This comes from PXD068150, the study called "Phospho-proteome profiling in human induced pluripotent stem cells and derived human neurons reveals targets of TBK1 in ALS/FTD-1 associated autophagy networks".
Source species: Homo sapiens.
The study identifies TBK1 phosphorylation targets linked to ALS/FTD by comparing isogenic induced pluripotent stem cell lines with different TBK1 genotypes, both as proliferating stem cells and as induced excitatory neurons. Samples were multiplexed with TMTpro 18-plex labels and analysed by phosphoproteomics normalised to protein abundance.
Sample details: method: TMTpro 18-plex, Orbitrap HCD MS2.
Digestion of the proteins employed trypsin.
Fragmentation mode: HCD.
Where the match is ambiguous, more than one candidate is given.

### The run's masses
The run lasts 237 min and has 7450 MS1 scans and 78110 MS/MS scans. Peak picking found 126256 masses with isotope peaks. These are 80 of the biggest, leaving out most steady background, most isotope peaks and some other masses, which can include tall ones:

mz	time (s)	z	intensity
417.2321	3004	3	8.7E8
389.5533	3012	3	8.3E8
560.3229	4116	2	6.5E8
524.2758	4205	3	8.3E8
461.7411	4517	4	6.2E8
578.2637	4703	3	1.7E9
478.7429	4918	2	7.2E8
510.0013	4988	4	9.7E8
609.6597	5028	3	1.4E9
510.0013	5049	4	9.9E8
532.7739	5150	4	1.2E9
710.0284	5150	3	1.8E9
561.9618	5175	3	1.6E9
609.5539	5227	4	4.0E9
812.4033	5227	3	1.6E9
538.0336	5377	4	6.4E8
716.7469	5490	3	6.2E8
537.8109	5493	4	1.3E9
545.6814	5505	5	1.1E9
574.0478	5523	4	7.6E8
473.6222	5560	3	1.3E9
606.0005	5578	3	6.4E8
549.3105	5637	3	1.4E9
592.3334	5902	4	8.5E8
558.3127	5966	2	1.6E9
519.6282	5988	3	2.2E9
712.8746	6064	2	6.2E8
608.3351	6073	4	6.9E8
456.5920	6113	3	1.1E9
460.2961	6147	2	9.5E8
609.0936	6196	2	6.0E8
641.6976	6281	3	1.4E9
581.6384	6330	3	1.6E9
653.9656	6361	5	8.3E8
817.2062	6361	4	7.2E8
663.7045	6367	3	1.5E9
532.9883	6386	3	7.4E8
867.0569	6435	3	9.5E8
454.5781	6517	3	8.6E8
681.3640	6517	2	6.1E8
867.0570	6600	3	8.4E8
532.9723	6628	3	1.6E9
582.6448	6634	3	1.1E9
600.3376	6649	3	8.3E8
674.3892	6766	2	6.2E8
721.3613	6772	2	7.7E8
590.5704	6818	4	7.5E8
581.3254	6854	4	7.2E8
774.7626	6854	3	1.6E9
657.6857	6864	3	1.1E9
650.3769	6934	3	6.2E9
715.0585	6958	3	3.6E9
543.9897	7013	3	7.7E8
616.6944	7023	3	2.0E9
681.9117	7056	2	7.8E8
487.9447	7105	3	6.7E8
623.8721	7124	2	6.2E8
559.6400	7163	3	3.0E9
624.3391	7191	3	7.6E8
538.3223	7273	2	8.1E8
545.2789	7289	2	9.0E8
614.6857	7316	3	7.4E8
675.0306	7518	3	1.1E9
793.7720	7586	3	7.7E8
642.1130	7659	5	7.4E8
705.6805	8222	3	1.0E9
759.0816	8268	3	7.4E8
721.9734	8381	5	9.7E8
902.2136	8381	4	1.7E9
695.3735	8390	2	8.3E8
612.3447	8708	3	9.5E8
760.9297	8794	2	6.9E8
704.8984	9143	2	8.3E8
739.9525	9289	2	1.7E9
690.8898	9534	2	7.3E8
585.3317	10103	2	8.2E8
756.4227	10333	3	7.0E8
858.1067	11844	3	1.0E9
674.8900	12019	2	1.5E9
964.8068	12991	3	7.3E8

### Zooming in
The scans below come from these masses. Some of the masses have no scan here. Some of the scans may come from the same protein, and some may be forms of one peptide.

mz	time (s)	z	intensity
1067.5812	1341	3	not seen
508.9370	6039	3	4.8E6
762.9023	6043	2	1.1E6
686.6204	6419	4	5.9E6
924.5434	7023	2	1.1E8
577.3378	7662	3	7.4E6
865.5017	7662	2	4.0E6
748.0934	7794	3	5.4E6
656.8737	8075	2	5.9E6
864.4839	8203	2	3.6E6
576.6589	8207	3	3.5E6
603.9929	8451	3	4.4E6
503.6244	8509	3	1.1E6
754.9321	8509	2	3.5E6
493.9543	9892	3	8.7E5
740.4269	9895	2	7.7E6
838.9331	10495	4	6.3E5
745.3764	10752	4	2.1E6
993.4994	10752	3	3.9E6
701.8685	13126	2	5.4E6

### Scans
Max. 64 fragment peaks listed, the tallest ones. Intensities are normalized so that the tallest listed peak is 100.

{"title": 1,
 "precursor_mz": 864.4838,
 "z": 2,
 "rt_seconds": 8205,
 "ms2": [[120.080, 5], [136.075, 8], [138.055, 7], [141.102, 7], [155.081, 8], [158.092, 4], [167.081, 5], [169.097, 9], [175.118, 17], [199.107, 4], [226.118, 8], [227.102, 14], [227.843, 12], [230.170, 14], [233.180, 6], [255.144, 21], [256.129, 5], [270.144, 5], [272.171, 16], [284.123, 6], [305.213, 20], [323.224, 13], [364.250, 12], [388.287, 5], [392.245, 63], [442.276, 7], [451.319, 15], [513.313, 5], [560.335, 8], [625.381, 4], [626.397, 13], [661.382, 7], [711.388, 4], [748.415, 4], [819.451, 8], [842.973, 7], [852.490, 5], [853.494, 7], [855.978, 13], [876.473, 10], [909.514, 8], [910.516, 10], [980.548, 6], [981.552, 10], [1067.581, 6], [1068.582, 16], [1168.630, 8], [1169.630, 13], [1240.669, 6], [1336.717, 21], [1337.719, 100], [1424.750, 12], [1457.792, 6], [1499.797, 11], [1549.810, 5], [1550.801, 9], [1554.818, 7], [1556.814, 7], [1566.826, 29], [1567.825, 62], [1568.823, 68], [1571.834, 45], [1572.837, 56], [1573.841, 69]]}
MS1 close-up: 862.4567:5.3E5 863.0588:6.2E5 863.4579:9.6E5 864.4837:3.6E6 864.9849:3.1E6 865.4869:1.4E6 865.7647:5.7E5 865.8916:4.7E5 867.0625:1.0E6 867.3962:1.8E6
Explained peaks:
ion	m/z
y1-NH3	158.092
y1	175.118
int(AGP)	226.118
y2-NH3	255.144
int(PAT)	270.144
y2	272.171
int(GPE)	284.123
tag ion	305.213
a1	364.250
b1	392.245
y4	442.276
y5	513.313
b3	560.335
y6	626.397
b4	661.382
b5	748.415
b6	819.451
y8	852.490
b7	876.473
y9	909.514
y10	980.548
y11	1067.581
y12	1168.630
y14	1336.717
ID: (tmtpro)-SPATSAGPELAGLPR
Probability: 0.99
From: RNA-binding protein MEX3A (MEX3A, A1L020)

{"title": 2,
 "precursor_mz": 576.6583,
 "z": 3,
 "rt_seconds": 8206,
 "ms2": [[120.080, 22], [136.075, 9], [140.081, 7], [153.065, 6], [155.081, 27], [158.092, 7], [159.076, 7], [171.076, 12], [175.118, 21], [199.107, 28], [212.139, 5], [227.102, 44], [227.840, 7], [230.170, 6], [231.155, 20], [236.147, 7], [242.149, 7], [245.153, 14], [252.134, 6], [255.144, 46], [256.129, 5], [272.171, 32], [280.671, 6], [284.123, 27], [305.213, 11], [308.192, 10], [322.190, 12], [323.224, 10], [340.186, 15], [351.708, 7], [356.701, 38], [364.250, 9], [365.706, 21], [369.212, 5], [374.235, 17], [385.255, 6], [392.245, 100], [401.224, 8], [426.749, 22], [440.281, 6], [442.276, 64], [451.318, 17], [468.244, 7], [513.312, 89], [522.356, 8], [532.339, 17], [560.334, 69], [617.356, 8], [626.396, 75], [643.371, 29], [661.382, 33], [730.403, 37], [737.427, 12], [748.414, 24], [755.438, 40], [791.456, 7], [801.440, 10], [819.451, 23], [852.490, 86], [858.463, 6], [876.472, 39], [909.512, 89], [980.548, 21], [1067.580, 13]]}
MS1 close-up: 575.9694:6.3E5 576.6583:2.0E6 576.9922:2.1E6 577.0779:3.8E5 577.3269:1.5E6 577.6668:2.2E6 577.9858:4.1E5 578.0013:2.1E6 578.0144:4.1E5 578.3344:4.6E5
The same neutral mass as scan 1, at another charge and at about the same time. Shared peaks include scan 1's y2, y4, y5, y6, y8, y9, y10 and y11.
Explained peaks:
ion	m/z
int(GP)	155.081
y1-NH3	158.092
int(SA)	159.076
y1	175.118
int(PE-CO)	199.107
int(PE)	227.102
int(LAG)	242.149
y2-NH3	255.144
y2	272.171
int(GPE)	284.123
tag ion	305.213
int(PEL)	340.186
a1	364.250
y3	385.255
b1	392.245
y8^2	426.749
y4	442.276
int(PELAG)	468.244
y5	513.312
a3	532.339
b3	560.334
y6	626.396
b4-H2O	643.371
b4	661.382
b5-H2O	730.403
y7-H2O	737.427
b5	748.414
y7	755.438
a6	791.456
b6-H2O	801.440
b6	819.451
y8	852.490
b7-H2O	858.463
b7	876.472
y9	909.512
y10	980.548
y11	1067.580
ID: (tmtpro)-SPATSAGPELAGLPR
Probability: 0.99
From: RNA-binding protein MEX3A (MEX3A, A1L020)

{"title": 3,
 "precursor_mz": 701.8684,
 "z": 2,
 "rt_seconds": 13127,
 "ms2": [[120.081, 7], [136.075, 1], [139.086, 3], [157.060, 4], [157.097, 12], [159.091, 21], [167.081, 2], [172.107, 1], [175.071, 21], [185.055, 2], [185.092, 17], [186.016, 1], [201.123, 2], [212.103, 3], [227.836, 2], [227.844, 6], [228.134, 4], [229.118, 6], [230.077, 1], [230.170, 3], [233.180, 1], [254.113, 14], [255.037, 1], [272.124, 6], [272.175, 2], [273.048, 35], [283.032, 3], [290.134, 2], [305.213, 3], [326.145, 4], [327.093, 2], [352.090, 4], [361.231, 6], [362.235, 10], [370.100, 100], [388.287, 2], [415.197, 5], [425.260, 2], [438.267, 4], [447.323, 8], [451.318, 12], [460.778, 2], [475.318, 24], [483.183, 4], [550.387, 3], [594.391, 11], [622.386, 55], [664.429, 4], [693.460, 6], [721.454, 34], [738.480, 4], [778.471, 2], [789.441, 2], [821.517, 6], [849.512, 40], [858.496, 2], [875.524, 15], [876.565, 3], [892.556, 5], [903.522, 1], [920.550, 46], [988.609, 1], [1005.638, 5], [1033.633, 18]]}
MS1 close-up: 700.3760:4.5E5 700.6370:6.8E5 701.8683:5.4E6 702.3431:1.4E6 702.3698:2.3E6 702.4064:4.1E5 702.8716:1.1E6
Explained peaks:
ion	m/z
immonium F	120.081
y2-H3PO4	175.071
int(VQ)	228.134
y2-H2O	255.037
y3-H3PO4	272.124
y2	273.048
tag ion	305.213
y3-H2O	352.090
b1	362.235
y3	370.100
a2	447.323
b2	475.318
y4	483.183
a3	594.391
b3	622.386
a4	693.460
b4	721.454
a5	821.517
b5	849.512
a6	892.556
b6-NH3	903.522
b6	920.550
a7	1005.638
b7	1033.633
ID: (tmtpro)-GLFVQALPS(ph)S
Probability: 0.65
Lower-ranked matches: (tmtpro)-GLFVQALPSS(ph) (0.35)
Same sequence; the site is what is uncertain.
From: MHC class II regulatory factor RFX1 (RFX1, P22670)

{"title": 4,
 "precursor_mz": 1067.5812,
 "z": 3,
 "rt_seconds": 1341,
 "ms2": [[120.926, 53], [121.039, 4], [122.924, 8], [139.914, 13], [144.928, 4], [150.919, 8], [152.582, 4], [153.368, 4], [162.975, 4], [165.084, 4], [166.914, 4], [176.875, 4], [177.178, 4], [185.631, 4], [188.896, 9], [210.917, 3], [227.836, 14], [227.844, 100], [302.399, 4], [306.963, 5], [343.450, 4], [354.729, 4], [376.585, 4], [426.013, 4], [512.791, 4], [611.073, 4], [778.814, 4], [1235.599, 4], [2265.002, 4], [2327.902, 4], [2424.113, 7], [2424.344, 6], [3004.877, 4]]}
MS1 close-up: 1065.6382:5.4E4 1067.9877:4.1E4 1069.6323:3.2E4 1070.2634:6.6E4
Explained peaks: -
ID: unidentified

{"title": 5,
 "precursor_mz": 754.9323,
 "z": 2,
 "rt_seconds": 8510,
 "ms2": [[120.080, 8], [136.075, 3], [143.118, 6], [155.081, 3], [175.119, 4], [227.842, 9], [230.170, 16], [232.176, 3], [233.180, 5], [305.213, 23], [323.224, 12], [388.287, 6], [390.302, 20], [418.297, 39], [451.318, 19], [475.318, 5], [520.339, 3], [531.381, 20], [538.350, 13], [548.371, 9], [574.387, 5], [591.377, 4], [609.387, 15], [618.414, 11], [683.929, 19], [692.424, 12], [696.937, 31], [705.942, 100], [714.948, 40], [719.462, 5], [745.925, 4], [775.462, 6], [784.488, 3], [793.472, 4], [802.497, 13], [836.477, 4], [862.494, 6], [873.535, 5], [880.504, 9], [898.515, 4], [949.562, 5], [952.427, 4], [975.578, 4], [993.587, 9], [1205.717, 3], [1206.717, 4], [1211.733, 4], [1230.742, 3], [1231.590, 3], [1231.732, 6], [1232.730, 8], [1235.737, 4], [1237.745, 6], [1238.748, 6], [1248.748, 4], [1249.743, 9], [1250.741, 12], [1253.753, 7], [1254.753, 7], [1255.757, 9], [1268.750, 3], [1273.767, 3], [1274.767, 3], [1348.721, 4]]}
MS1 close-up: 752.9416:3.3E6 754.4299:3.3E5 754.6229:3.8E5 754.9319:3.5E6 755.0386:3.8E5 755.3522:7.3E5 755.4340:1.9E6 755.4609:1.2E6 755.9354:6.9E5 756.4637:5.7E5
Explained peaks:
ion	m/z
tag ion	305.213
a1	390.302
b1	418.297
y1	451.318
y2-H2O	520.339
b2	531.381
y2	538.350
y3-H2O	591.377
y3	609.387
b3	618.414
y4-H3PO4	692.424
parent-H3PO4^2	705.942
b4	719.462
parent-H2O^2	745.925
y5-H3PO4	793.472
b5-H3PO4	802.497
b6-H3PO4	873.535
y6-H3PO4	880.504
y7-H3PO4	993.587
ID: (tmtpro)-IISTT(ph)ASK(tmtpro)
Probability: 0.99
From: Vesicle-associated membrane protein-associated protein B/C (VAPB, O95292)

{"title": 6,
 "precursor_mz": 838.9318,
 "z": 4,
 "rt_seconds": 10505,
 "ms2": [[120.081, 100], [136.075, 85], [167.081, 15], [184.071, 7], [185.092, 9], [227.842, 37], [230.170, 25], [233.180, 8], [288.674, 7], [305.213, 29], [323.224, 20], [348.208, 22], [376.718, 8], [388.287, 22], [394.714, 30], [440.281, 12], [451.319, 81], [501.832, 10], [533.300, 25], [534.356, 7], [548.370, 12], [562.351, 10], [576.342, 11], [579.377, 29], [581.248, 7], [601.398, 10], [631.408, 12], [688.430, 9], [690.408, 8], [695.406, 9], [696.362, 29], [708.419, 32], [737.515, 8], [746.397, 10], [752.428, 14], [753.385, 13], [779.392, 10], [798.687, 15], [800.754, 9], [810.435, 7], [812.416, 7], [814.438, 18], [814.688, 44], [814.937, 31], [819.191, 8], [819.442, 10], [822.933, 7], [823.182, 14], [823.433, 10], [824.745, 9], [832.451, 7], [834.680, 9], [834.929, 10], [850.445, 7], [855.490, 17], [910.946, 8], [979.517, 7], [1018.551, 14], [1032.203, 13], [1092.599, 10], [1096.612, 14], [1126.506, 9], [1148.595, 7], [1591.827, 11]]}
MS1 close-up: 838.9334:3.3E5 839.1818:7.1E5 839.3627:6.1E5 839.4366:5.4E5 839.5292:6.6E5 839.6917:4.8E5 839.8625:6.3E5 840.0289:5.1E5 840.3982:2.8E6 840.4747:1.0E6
Explained peaks:
ion	m/z
immonium F	120.081
immonium Y	136.075
int(PS-H2O)	167.081
int(PS)	185.092
b2^2	288.674
tag ion	305.213
b4-H3PO4^2	394.714
y1	451.319
y2-NH3	562.351
b2	576.342
y2	579.377
b6^2	581.248
int(PAK(tmtpro))	601.398
int(AK(tmtpro)PS)	688.430
y3-H2O	690.408
y3	708.419
parent-H3PO4^4	814.438
parent-H3PO4^4 iso1	814.688
parent-H3PO4^4 iso2	814.937
parent-CH4SO^4	822.933
parent-CH4SO^4 iso1	823.182
parent-CH4SO^4 iso2	823.433
b9-H3PO4^2	832.451
parent-NH3^4	834.680
parent-NH3^4 iso1	834.929
y4	855.490
y5	1018.551
y13^2	1096.612
y10	1591.827
ID: (tmtpro)-RDET(ph)M(ox)QPAK(tmtpro)PSFLEYFEQK(tmtpro)
Probability: 0.99
From: Serine/threonine-protein kinase 4 (STK4, Q13043)

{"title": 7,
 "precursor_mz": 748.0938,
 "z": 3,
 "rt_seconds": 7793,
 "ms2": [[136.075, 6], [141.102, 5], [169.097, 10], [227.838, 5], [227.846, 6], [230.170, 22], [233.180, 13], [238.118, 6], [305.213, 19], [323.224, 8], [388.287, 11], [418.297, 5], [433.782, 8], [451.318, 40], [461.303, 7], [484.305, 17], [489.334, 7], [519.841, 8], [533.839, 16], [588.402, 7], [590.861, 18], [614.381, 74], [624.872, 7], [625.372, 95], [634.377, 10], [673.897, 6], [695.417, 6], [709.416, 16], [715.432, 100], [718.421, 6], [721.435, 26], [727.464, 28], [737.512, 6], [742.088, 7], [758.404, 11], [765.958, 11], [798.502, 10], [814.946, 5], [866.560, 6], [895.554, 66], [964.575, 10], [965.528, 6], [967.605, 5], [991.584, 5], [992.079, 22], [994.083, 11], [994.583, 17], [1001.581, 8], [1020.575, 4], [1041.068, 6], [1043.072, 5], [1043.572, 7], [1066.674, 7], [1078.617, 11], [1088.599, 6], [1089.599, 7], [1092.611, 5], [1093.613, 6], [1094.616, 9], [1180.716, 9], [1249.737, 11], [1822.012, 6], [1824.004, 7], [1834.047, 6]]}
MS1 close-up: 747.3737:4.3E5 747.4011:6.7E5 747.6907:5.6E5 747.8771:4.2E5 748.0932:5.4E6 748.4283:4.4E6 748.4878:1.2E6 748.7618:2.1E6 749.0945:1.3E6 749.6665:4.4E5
Explained peaks:
ion	m/z
immonium Y	136.075
int(PA-CO)	141.102
int(PA)	169.097
tag ion	305.213
b2^2	433.782
y1	451.318
b3^2	484.305
b4^2	533.839
b5^2	590.861
y2	614.381
b6-H3PO4^2	625.372
b7-H3PO4^2	673.897
b8-H3PO4^2	709.416
parent-H3PO4^3	715.432
y3	727.464
b1	737.512
parent-H2O^3	742.088
b8^2	758.404
b9-H3PO4^2	765.958
y4	798.502
b9^2	814.946
b2	866.560
y5	895.554
y6-H3PO4	964.575
b3	967.605
b4	1066.674
y7-H3PO4	1078.617
b5	1180.716
b6-H3PO4	1249.737
ID: (tmtpro)-K(tmtpro)ETVNS(ph)PAIYK(tmtpro)
Probability: 0.99
From: Probable U3 small nucleolar RNA-associated protein 11 (UTP11, Q9Y3A2)

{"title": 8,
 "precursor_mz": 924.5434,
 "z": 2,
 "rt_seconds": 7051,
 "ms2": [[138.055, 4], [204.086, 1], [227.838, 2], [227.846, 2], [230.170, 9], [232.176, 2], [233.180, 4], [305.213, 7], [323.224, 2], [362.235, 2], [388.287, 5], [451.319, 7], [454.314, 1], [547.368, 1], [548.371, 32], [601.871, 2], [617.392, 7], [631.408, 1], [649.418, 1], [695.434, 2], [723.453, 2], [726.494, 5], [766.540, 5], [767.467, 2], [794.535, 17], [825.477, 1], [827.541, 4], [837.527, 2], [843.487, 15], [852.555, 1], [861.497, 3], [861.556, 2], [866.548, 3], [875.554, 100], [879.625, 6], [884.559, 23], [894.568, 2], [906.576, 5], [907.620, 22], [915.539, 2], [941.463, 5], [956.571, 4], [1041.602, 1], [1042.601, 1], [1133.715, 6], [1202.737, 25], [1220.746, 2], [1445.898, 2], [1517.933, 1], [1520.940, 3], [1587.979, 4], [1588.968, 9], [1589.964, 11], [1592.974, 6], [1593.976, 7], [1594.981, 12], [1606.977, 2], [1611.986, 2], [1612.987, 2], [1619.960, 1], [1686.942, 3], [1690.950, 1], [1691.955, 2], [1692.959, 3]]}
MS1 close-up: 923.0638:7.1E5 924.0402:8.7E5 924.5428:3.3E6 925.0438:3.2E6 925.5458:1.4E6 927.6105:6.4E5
Explained peaks:
ion	m/z
tag ion	305.213
b1	362.235
y1	451.319
y2	548.371
b6-H3PO4^2	601.871
y3-H3PO4	617.392
a2	766.540
b2	794.535
y5-H3PO4	843.487
parent-H3PO4^2	875.554
a3	879.625
b3	907.620
parent-H2O^2	915.539
y5	941.463
y6-H3PO4	956.571
b5	1133.715
b6-H3PO4	1202.737
ID: (tmtpro)-GK(tmtpro)LPES(ph)PK(tmtpro)
Probability: 0.99
From: Nucleolar transcription factor 1 (UBTF, P17480)

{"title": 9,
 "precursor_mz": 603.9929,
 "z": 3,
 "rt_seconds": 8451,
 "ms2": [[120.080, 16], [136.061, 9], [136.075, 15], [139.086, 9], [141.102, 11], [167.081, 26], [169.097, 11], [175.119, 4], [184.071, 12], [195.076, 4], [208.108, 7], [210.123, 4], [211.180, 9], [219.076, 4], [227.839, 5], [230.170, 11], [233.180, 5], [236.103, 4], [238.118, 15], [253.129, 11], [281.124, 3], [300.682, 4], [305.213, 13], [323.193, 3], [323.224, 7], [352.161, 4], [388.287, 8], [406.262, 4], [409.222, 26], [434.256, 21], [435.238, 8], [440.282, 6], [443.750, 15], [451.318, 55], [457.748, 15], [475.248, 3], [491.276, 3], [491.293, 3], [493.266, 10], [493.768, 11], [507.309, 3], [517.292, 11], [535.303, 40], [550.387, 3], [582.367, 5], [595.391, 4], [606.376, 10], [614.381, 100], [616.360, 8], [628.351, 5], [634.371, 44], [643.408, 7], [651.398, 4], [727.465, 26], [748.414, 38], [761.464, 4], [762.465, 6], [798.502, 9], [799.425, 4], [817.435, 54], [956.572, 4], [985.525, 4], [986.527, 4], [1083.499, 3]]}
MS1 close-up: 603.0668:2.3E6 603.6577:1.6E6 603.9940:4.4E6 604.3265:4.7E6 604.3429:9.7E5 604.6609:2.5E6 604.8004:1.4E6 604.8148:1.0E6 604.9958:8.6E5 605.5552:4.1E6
Compared with scan 7, the neutral mass is about 432.30 Da lighter. The peaks in common include that scan's y1, y2, y3 and y4. Moved by the same mass: scan 7's b2 to 434.256 (b1 here), b3 to 535.303 (b2 here), b4 to 634.371 (b3 here), b5 to 748.414 (b4 here).
Explained peaks:
ion	m/z
immonium Y	136.075
int(PA-CO)	141.102
int(PA)	169.097
tag ion	305.213
a1	406.262
b1	434.256
y1	451.318
a2	507.309
b2-H2O	517.292
b2	535.303
a3	606.376
y2	614.381
b3-H2O	616.360
b3	634.371
y3	727.465
b4	748.414
y4	798.502
b5-H3PO4	817.435
b7-H3PO4	985.525
b7-H3PO4 iso1	986.527
b7	1083.499
ID: (tmtpro)-ETVNS(ph)PAIYK(tmtpro)
Probability: 0.99
From: Probable U3 small nucleolar RNA-associated protein 11 (UTP11, Q9Y3A2)

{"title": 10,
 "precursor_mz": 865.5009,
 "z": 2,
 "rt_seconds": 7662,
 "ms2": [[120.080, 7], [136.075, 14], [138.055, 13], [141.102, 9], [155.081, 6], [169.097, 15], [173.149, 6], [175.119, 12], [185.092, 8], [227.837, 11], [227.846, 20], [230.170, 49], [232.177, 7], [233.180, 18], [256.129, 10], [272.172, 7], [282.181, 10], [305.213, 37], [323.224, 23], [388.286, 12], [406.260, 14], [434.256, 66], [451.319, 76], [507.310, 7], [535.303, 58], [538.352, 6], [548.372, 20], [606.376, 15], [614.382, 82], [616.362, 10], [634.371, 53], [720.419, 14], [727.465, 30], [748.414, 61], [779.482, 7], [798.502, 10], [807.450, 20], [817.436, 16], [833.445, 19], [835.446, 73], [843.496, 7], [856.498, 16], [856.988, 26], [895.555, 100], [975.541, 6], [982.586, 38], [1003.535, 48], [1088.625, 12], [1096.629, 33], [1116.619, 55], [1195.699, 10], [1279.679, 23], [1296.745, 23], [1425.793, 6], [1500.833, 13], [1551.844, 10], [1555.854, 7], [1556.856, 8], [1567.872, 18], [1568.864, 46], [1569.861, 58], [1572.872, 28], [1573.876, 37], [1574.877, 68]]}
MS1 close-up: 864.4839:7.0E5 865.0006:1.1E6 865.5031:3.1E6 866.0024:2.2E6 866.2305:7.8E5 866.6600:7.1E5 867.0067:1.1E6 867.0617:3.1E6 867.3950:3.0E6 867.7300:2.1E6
Compared with scan 9, this peptide measures about 79.97 Da lighter. Recurring here: that scan's b1, b2, b3, b4, y1, y2, y3 and y4. Shifted by that mass: scan 9's b7 to 1003.535.
Explained peaks:
ion	m/z
immonium Y	136.075
int(PA-CO)	141.102
int(PA)	169.097
int(SP)	185.092
int(SPA)	256.129
int(PAI)	282.181
tag ion	305.213
a1	406.260
b1	434.256
y1	451.319
a2	507.310
b2	535.303
a3	606.376
y2	614.382
b3-H2O	616.362
b3	634.371
a4	720.419
y3	727.465
b4	748.414
y4	798.502
a5	807.450
b5-H2O	817.436
b5	835.446
parent-H2O^2	856.498
parent-NH3^2	856.988
y5	895.555
a7	975.541
y6	982.586
b7	1003.535
a8	1088.625
y7	1096.629
b8	1116.619
y8	1195.699
b9	1279.679
y9	1296.745
ID: (tmtpro)-ETVNSPAIYK(tmtpro)
Probability: 0.99
From: Probable U3 small nucleolar RNA-associated protein 11 (UTP11, Q9Y3A2)

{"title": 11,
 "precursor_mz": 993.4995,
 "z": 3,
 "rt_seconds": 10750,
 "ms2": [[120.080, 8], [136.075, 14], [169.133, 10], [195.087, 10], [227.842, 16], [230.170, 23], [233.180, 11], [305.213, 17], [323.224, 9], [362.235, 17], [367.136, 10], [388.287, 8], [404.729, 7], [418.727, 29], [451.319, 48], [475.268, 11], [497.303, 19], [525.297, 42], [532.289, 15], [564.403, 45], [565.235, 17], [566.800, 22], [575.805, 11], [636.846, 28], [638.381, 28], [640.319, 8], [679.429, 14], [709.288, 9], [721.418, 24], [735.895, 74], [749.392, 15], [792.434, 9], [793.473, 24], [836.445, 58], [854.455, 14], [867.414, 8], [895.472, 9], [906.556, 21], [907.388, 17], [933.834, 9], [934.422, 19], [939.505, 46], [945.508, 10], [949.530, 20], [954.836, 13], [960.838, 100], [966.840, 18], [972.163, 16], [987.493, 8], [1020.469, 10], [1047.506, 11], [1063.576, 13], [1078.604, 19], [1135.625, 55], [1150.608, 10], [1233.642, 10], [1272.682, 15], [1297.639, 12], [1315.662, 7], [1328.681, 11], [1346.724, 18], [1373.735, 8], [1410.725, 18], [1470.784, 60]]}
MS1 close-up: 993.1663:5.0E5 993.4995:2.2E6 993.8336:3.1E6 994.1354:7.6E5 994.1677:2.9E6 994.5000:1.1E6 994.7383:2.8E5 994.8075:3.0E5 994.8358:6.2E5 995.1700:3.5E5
Explained peaks:
ion	m/z
immonium Y	136.075
int(HG)	195.087
tag ion	305.213
b1	362.235
int(HGGD)	367.136
y1	451.319
a2	497.303
b2	525.297
y2	564.403
int(PTHGGD)	565.235
y9^2	636.846
b3	638.381
y3	679.429
b4-H3PO4	721.418
y11^2	735.895
y12^2	792.434
y4	793.473
b5-H3PO4	836.445
y5	906.556
b5	934.422
b6-H3PO4	949.530
parent-H3PO4^3	960.838
parent-CH4SO^3	972.163
parent-H2O^3	987.493
b6	1047.506
b7-H3PO4	1063.576
y7	1078.604
y8	1135.625
b8-H3PO4	1150.608
y9	1272.682
b9-H3PO4	1297.639
y10	1373.735
b10-H3PO4	1410.725
y11	1470.784
ID: (tmtpro)-GYLT(ph)DLNSM(ox)IPTHGGDINDIK(tmtpro)
Probability: 0.99
From: Pre-mRNA-processing factor 6 (PRPF6, O94906)

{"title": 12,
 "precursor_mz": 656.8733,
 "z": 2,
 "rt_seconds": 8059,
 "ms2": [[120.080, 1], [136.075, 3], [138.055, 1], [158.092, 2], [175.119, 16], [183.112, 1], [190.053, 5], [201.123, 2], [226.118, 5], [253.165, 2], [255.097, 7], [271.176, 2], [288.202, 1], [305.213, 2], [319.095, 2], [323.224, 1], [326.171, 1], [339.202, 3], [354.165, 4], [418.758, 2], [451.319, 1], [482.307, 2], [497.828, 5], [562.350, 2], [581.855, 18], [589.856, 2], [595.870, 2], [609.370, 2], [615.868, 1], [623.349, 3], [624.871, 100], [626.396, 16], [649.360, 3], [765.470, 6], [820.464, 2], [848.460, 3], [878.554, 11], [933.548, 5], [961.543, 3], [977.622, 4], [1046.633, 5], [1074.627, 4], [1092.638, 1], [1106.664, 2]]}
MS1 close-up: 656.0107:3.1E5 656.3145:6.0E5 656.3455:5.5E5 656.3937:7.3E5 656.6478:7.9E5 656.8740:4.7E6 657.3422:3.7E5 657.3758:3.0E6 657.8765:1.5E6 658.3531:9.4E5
Explained peaks:
ion	m/z
y1-NH3	158.092
y1	175.119
b1	190.053
b2-CH4SO	255.097
y2-NH3	271.176
y2	288.202
b2	319.095
int(PQL)	339.202
b3-CH4SO	354.165
y8^2	497.828
y9^2	562.350
y5-NH3	609.370
b5-CH4SO	623.349
parent-CH4SO^2	624.871
y5	626.396
y6-NH3	765.470
b7-CH4SO	848.460
y7-NH3	878.554
b8-CH4SO	961.543
y8-NH3	977.622
b9-CH4SO	1074.627
y9-NH3	1106.664
ID: (ac)-M(ox)EVLRPQLIR
Probability: 0.99
From: Isoform 2 of Activating signal cointegrator 1 complex subunit 1 (ASCC1, Q8N9N2-2) (or a close relative)

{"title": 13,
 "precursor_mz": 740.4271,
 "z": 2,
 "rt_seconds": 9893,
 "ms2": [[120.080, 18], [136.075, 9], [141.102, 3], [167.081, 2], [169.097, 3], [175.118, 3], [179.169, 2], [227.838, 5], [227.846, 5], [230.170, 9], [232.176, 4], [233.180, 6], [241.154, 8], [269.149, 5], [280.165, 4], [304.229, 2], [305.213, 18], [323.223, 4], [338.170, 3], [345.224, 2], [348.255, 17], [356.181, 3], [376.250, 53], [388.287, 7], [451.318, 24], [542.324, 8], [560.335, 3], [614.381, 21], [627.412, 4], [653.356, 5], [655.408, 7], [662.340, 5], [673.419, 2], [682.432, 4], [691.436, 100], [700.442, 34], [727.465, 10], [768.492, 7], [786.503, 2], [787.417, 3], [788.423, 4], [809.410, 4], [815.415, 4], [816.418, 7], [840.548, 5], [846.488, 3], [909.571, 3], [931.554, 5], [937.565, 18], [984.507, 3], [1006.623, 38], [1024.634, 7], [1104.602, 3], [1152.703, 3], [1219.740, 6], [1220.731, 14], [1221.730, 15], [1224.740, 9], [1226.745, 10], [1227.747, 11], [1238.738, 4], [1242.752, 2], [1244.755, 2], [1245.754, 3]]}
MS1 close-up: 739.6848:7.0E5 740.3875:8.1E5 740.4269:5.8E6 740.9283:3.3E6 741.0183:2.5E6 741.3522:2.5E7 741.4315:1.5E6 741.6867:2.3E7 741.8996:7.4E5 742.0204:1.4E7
Explained peaks:
ion	m/z
immonium Y	136.075
tag ion	305.213
a1	348.255
b1	376.250
y1	451.318
b3-H3PO4	542.324
y2	614.381
b4-H3PO4	655.408
parent-H3PO4^2	691.436
y3	727.465
b5-H3PO4	768.492
y4	840.548
y5-H3PO4	909.571
b6-H3PO4	931.554
y6-H3PO4	1006.623
y6	1104.602
ID: (tmtpro)-APS(ph)LLYK(tmtpro)
Probability: 0.99
From: Isoform 2 of Activating signal cointegrator 1 complex subunit 1 (ASCC1, Q8N9N2-2)

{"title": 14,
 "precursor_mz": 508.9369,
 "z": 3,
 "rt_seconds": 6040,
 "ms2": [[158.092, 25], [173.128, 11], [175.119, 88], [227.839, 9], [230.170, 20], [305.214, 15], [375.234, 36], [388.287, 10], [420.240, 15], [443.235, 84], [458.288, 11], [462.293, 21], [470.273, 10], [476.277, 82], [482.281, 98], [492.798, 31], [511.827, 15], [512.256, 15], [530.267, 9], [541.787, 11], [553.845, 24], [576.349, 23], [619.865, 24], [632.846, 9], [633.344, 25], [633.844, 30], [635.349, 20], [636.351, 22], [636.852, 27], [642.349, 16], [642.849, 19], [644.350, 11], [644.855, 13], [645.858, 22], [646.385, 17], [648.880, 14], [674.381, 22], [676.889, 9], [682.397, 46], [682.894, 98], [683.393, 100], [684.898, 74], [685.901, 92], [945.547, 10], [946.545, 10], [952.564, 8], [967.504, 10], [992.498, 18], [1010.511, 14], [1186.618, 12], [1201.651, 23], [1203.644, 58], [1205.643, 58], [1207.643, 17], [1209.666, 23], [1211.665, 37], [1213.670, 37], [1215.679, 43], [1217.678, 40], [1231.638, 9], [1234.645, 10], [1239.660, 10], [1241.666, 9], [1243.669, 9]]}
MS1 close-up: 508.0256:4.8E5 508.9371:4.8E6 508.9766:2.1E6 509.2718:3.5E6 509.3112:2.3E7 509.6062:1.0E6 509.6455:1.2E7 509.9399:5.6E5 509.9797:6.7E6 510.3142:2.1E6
Explained peaks:
ion	m/z
y1-NH3	158.092
y1	175.119
tag ion	305.214
y5	443.235
b7^2	458.288
parent-H3PO4^3	476.277
b8-H3PO4^2	492.798
y6-H3PO4	512.256
b8^2	541.787
b5	646.385
ID: (tmtpro)-LGGGGLRS(ph)PGGGR
Probability: 0.90
From: RNA-binding protein MEX3A (MEX3A, A1L020)

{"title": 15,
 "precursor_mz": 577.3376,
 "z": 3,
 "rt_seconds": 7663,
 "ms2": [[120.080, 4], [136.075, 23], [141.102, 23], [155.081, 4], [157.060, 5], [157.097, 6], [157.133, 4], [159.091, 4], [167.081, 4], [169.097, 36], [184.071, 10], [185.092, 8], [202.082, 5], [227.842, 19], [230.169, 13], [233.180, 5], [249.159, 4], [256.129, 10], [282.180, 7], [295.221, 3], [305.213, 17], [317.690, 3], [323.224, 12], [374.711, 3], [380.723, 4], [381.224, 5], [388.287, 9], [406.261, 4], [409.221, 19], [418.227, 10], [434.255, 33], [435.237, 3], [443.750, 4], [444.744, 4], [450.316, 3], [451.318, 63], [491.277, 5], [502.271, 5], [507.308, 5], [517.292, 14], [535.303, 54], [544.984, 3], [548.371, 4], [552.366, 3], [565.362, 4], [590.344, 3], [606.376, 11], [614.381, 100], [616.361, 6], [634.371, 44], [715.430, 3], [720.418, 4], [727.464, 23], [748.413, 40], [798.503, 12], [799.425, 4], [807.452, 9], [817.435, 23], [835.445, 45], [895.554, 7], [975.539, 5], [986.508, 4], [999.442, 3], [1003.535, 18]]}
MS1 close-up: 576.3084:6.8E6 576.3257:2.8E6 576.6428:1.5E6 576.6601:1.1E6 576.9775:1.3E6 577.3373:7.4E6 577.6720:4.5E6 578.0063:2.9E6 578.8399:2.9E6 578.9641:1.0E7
Same neutral mass as scan 10, in a different charge state and at about the same time. Recurring here: that scan's b4, b5, b7, y1, y2, y3, y4 and y5.
Explained peaks:
ion	m/z
immonium Y	136.075
int(PA-CO)	141.102
int(SP-CO)	157.097
int(SP-H2O)	167.081
int(PA)	169.097
int(NS-H2O)	184.071
int(SP)	185.092
int(NS)	202.082
int(SPA)	256.129
int(PAI)	282.180
tag ion	305.213
a1	406.261
b1	434.255
y1	451.318
a2	507.308
b2-H2O	517.292
b2	535.303
a3	606.376
y2	614.381
b3-H2O	616.361
b3	634.371
a4	720.418
y3	727.464
b4	748.413
y4	798.503
a5	807.452
b5-H2O	817.435
b5	835.445
y5	895.554
a7	975.539
b7-NH3	986.508
b7	1003.535
ID: (tmtpro)-ETVNSPAIYK(tmtpro)
Probability: 0.99
From: Probable U3 small nucleolar RNA-associated protein 11 (UTP11, Q9Y3A2)

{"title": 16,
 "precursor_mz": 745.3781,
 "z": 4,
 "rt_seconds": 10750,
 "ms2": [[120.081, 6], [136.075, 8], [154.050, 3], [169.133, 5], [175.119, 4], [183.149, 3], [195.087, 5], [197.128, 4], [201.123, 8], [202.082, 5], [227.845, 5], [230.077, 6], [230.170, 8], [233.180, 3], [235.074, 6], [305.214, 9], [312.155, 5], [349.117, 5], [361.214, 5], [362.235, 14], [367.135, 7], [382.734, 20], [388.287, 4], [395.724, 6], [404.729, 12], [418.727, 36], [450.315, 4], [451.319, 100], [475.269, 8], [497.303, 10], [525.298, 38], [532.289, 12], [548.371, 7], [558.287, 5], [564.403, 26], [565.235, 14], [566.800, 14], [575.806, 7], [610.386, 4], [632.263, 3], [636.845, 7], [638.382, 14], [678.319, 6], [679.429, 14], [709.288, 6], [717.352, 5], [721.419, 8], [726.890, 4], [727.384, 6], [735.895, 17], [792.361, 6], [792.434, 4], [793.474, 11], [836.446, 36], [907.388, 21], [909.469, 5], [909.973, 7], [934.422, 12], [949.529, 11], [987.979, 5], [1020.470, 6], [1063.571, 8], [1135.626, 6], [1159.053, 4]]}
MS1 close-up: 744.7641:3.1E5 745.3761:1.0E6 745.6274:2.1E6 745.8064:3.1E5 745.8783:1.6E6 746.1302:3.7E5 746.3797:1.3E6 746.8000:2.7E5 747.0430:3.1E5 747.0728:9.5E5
The same neutral mass as scan 11, in a different charge state and at about the same time. Shared peaks include that scan's y1, y2, y3, y4, y8, y9^2, y11^2 and y12^2.
Explained peaks:
ion	m/z
immonium Y	136.075
int(HG)	195.087
int(NS)	202.082
int(ND)	230.077
int(SM(ox))	235.074
tag ion	305.214
int(NSM(ox))	349.117
b1	362.235
int(HGGD)	367.135
y1	451.319
a2	497.303
b2	525.298
y2	564.403
int(PTHGGD)	565.235
a3	610.386
y9^2	636.845
b3	638.382
y3	679.429
b4-H3PO4	721.419
y11-H2O^2	726.890
y11-NH3^2	727.384
y11^2	735.895
y12^2	792.434
y4	793.474
b5-H3PO4	836.446
y14^2	909.469
y14^2 iso1	909.973
b5	934.422
b6-H3PO4	949.529
b16-H3PO4^2	987.979
b7-H3PO4	1063.571
y8	1135.626
b19-H3PO4^2	1159.053
ID: (tmtpro)-GYLT(ph)DLNSM(ox)IPTHGGDINDIK(tmtpro)
Probability: 0.99
From: Pre-mRNA-processing factor 6 (PRPF6, O94906)

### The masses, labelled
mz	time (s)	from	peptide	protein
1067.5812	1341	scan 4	unlabelled	-
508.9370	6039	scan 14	(tmtpro)-LGGGGLRS(ph)PGGGR	MEX3A
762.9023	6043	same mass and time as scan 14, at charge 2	(tmtpro)-LGGGGLRS(ph)PGGGR	MEX3A
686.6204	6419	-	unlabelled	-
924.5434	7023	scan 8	(tmtpro)-GK(tmtpro)LPES(ph)PK(tmtpro)	UBTF
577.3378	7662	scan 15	(tmtpro)-ETVNSPAIYK(tmtpro)	UTP11
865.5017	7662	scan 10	(tmtpro)-ETVNSPAIYK(tmtpro)	UTP11
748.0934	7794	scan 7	(tmtpro)-K(tmtpro)ETVNS(ph)PAIYK(tmtpro)	UTP11
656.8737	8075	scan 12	(ac)-M(ox)EVLRPQLIR	ASCC1 (or a close relative)
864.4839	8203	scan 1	(tmtpro)-SPATSAGPELAGLPR	MEX3A
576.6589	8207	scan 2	(tmtpro)-SPATSAGPELAGLPR	MEX3A
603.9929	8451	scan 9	(tmtpro)-ETVNS(ph)PAIYK(tmtpro)	UTP11
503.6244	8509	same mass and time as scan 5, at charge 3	(tmtpro)-IISTT(ph)ASK(tmtpro)	VAPB
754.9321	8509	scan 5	(tmtpro)-IISTT(ph)ASK(tmtpro)	VAPB
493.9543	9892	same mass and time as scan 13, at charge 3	(tmtpro)-APS(ph)LLYK(tmtpro)	ASCC1
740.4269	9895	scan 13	(tmtpro)-APS(ph)LLYK(tmtpro)	ASCC1
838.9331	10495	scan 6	(tmtpro)-RDET(ph)M(ox)QPAK(tmtpro)PSFLEYFEQK(tmtpro)	STK4
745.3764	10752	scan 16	(tmtpro)-GYLT(ph)DLNSM(ox)IPTHGGDINDIK(tmtpro)	PRPF6
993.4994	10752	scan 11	(tmtpro)-GYLT(ph)DLNSM(ox)IPTHGGDINDIK(tmtpro)	PRPF6
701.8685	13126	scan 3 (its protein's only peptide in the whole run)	(tmtpro)-GLFVQALPS(ph)S (site uncertain)	RFX1 (rests on one peptide)

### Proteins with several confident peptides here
- Scans 1, 2 and 14: 2 peptides of RNA-binding protein MEX3A (MEX3A, A1L020). These scans cover residues 428-442 and 455-467 of its 520 residues.
- Scans 7, 9, 10 and 15: 2 peptides of Probable U3 small nucleolar RNA-associated protein 11 (UTP11, Q9Y3A2). These scans cover residues 236-246 of its 253 residues.
- Scans 12 and 13: 2 peptides of Isoform 2 of Activating signal cointegrator 1 complex subunit 1 (ASCC1, Q8N9N2-2). These scans cover residues 1-10 and 65-71 of its 357 residues. 1 of the peptides could also come from a close relative.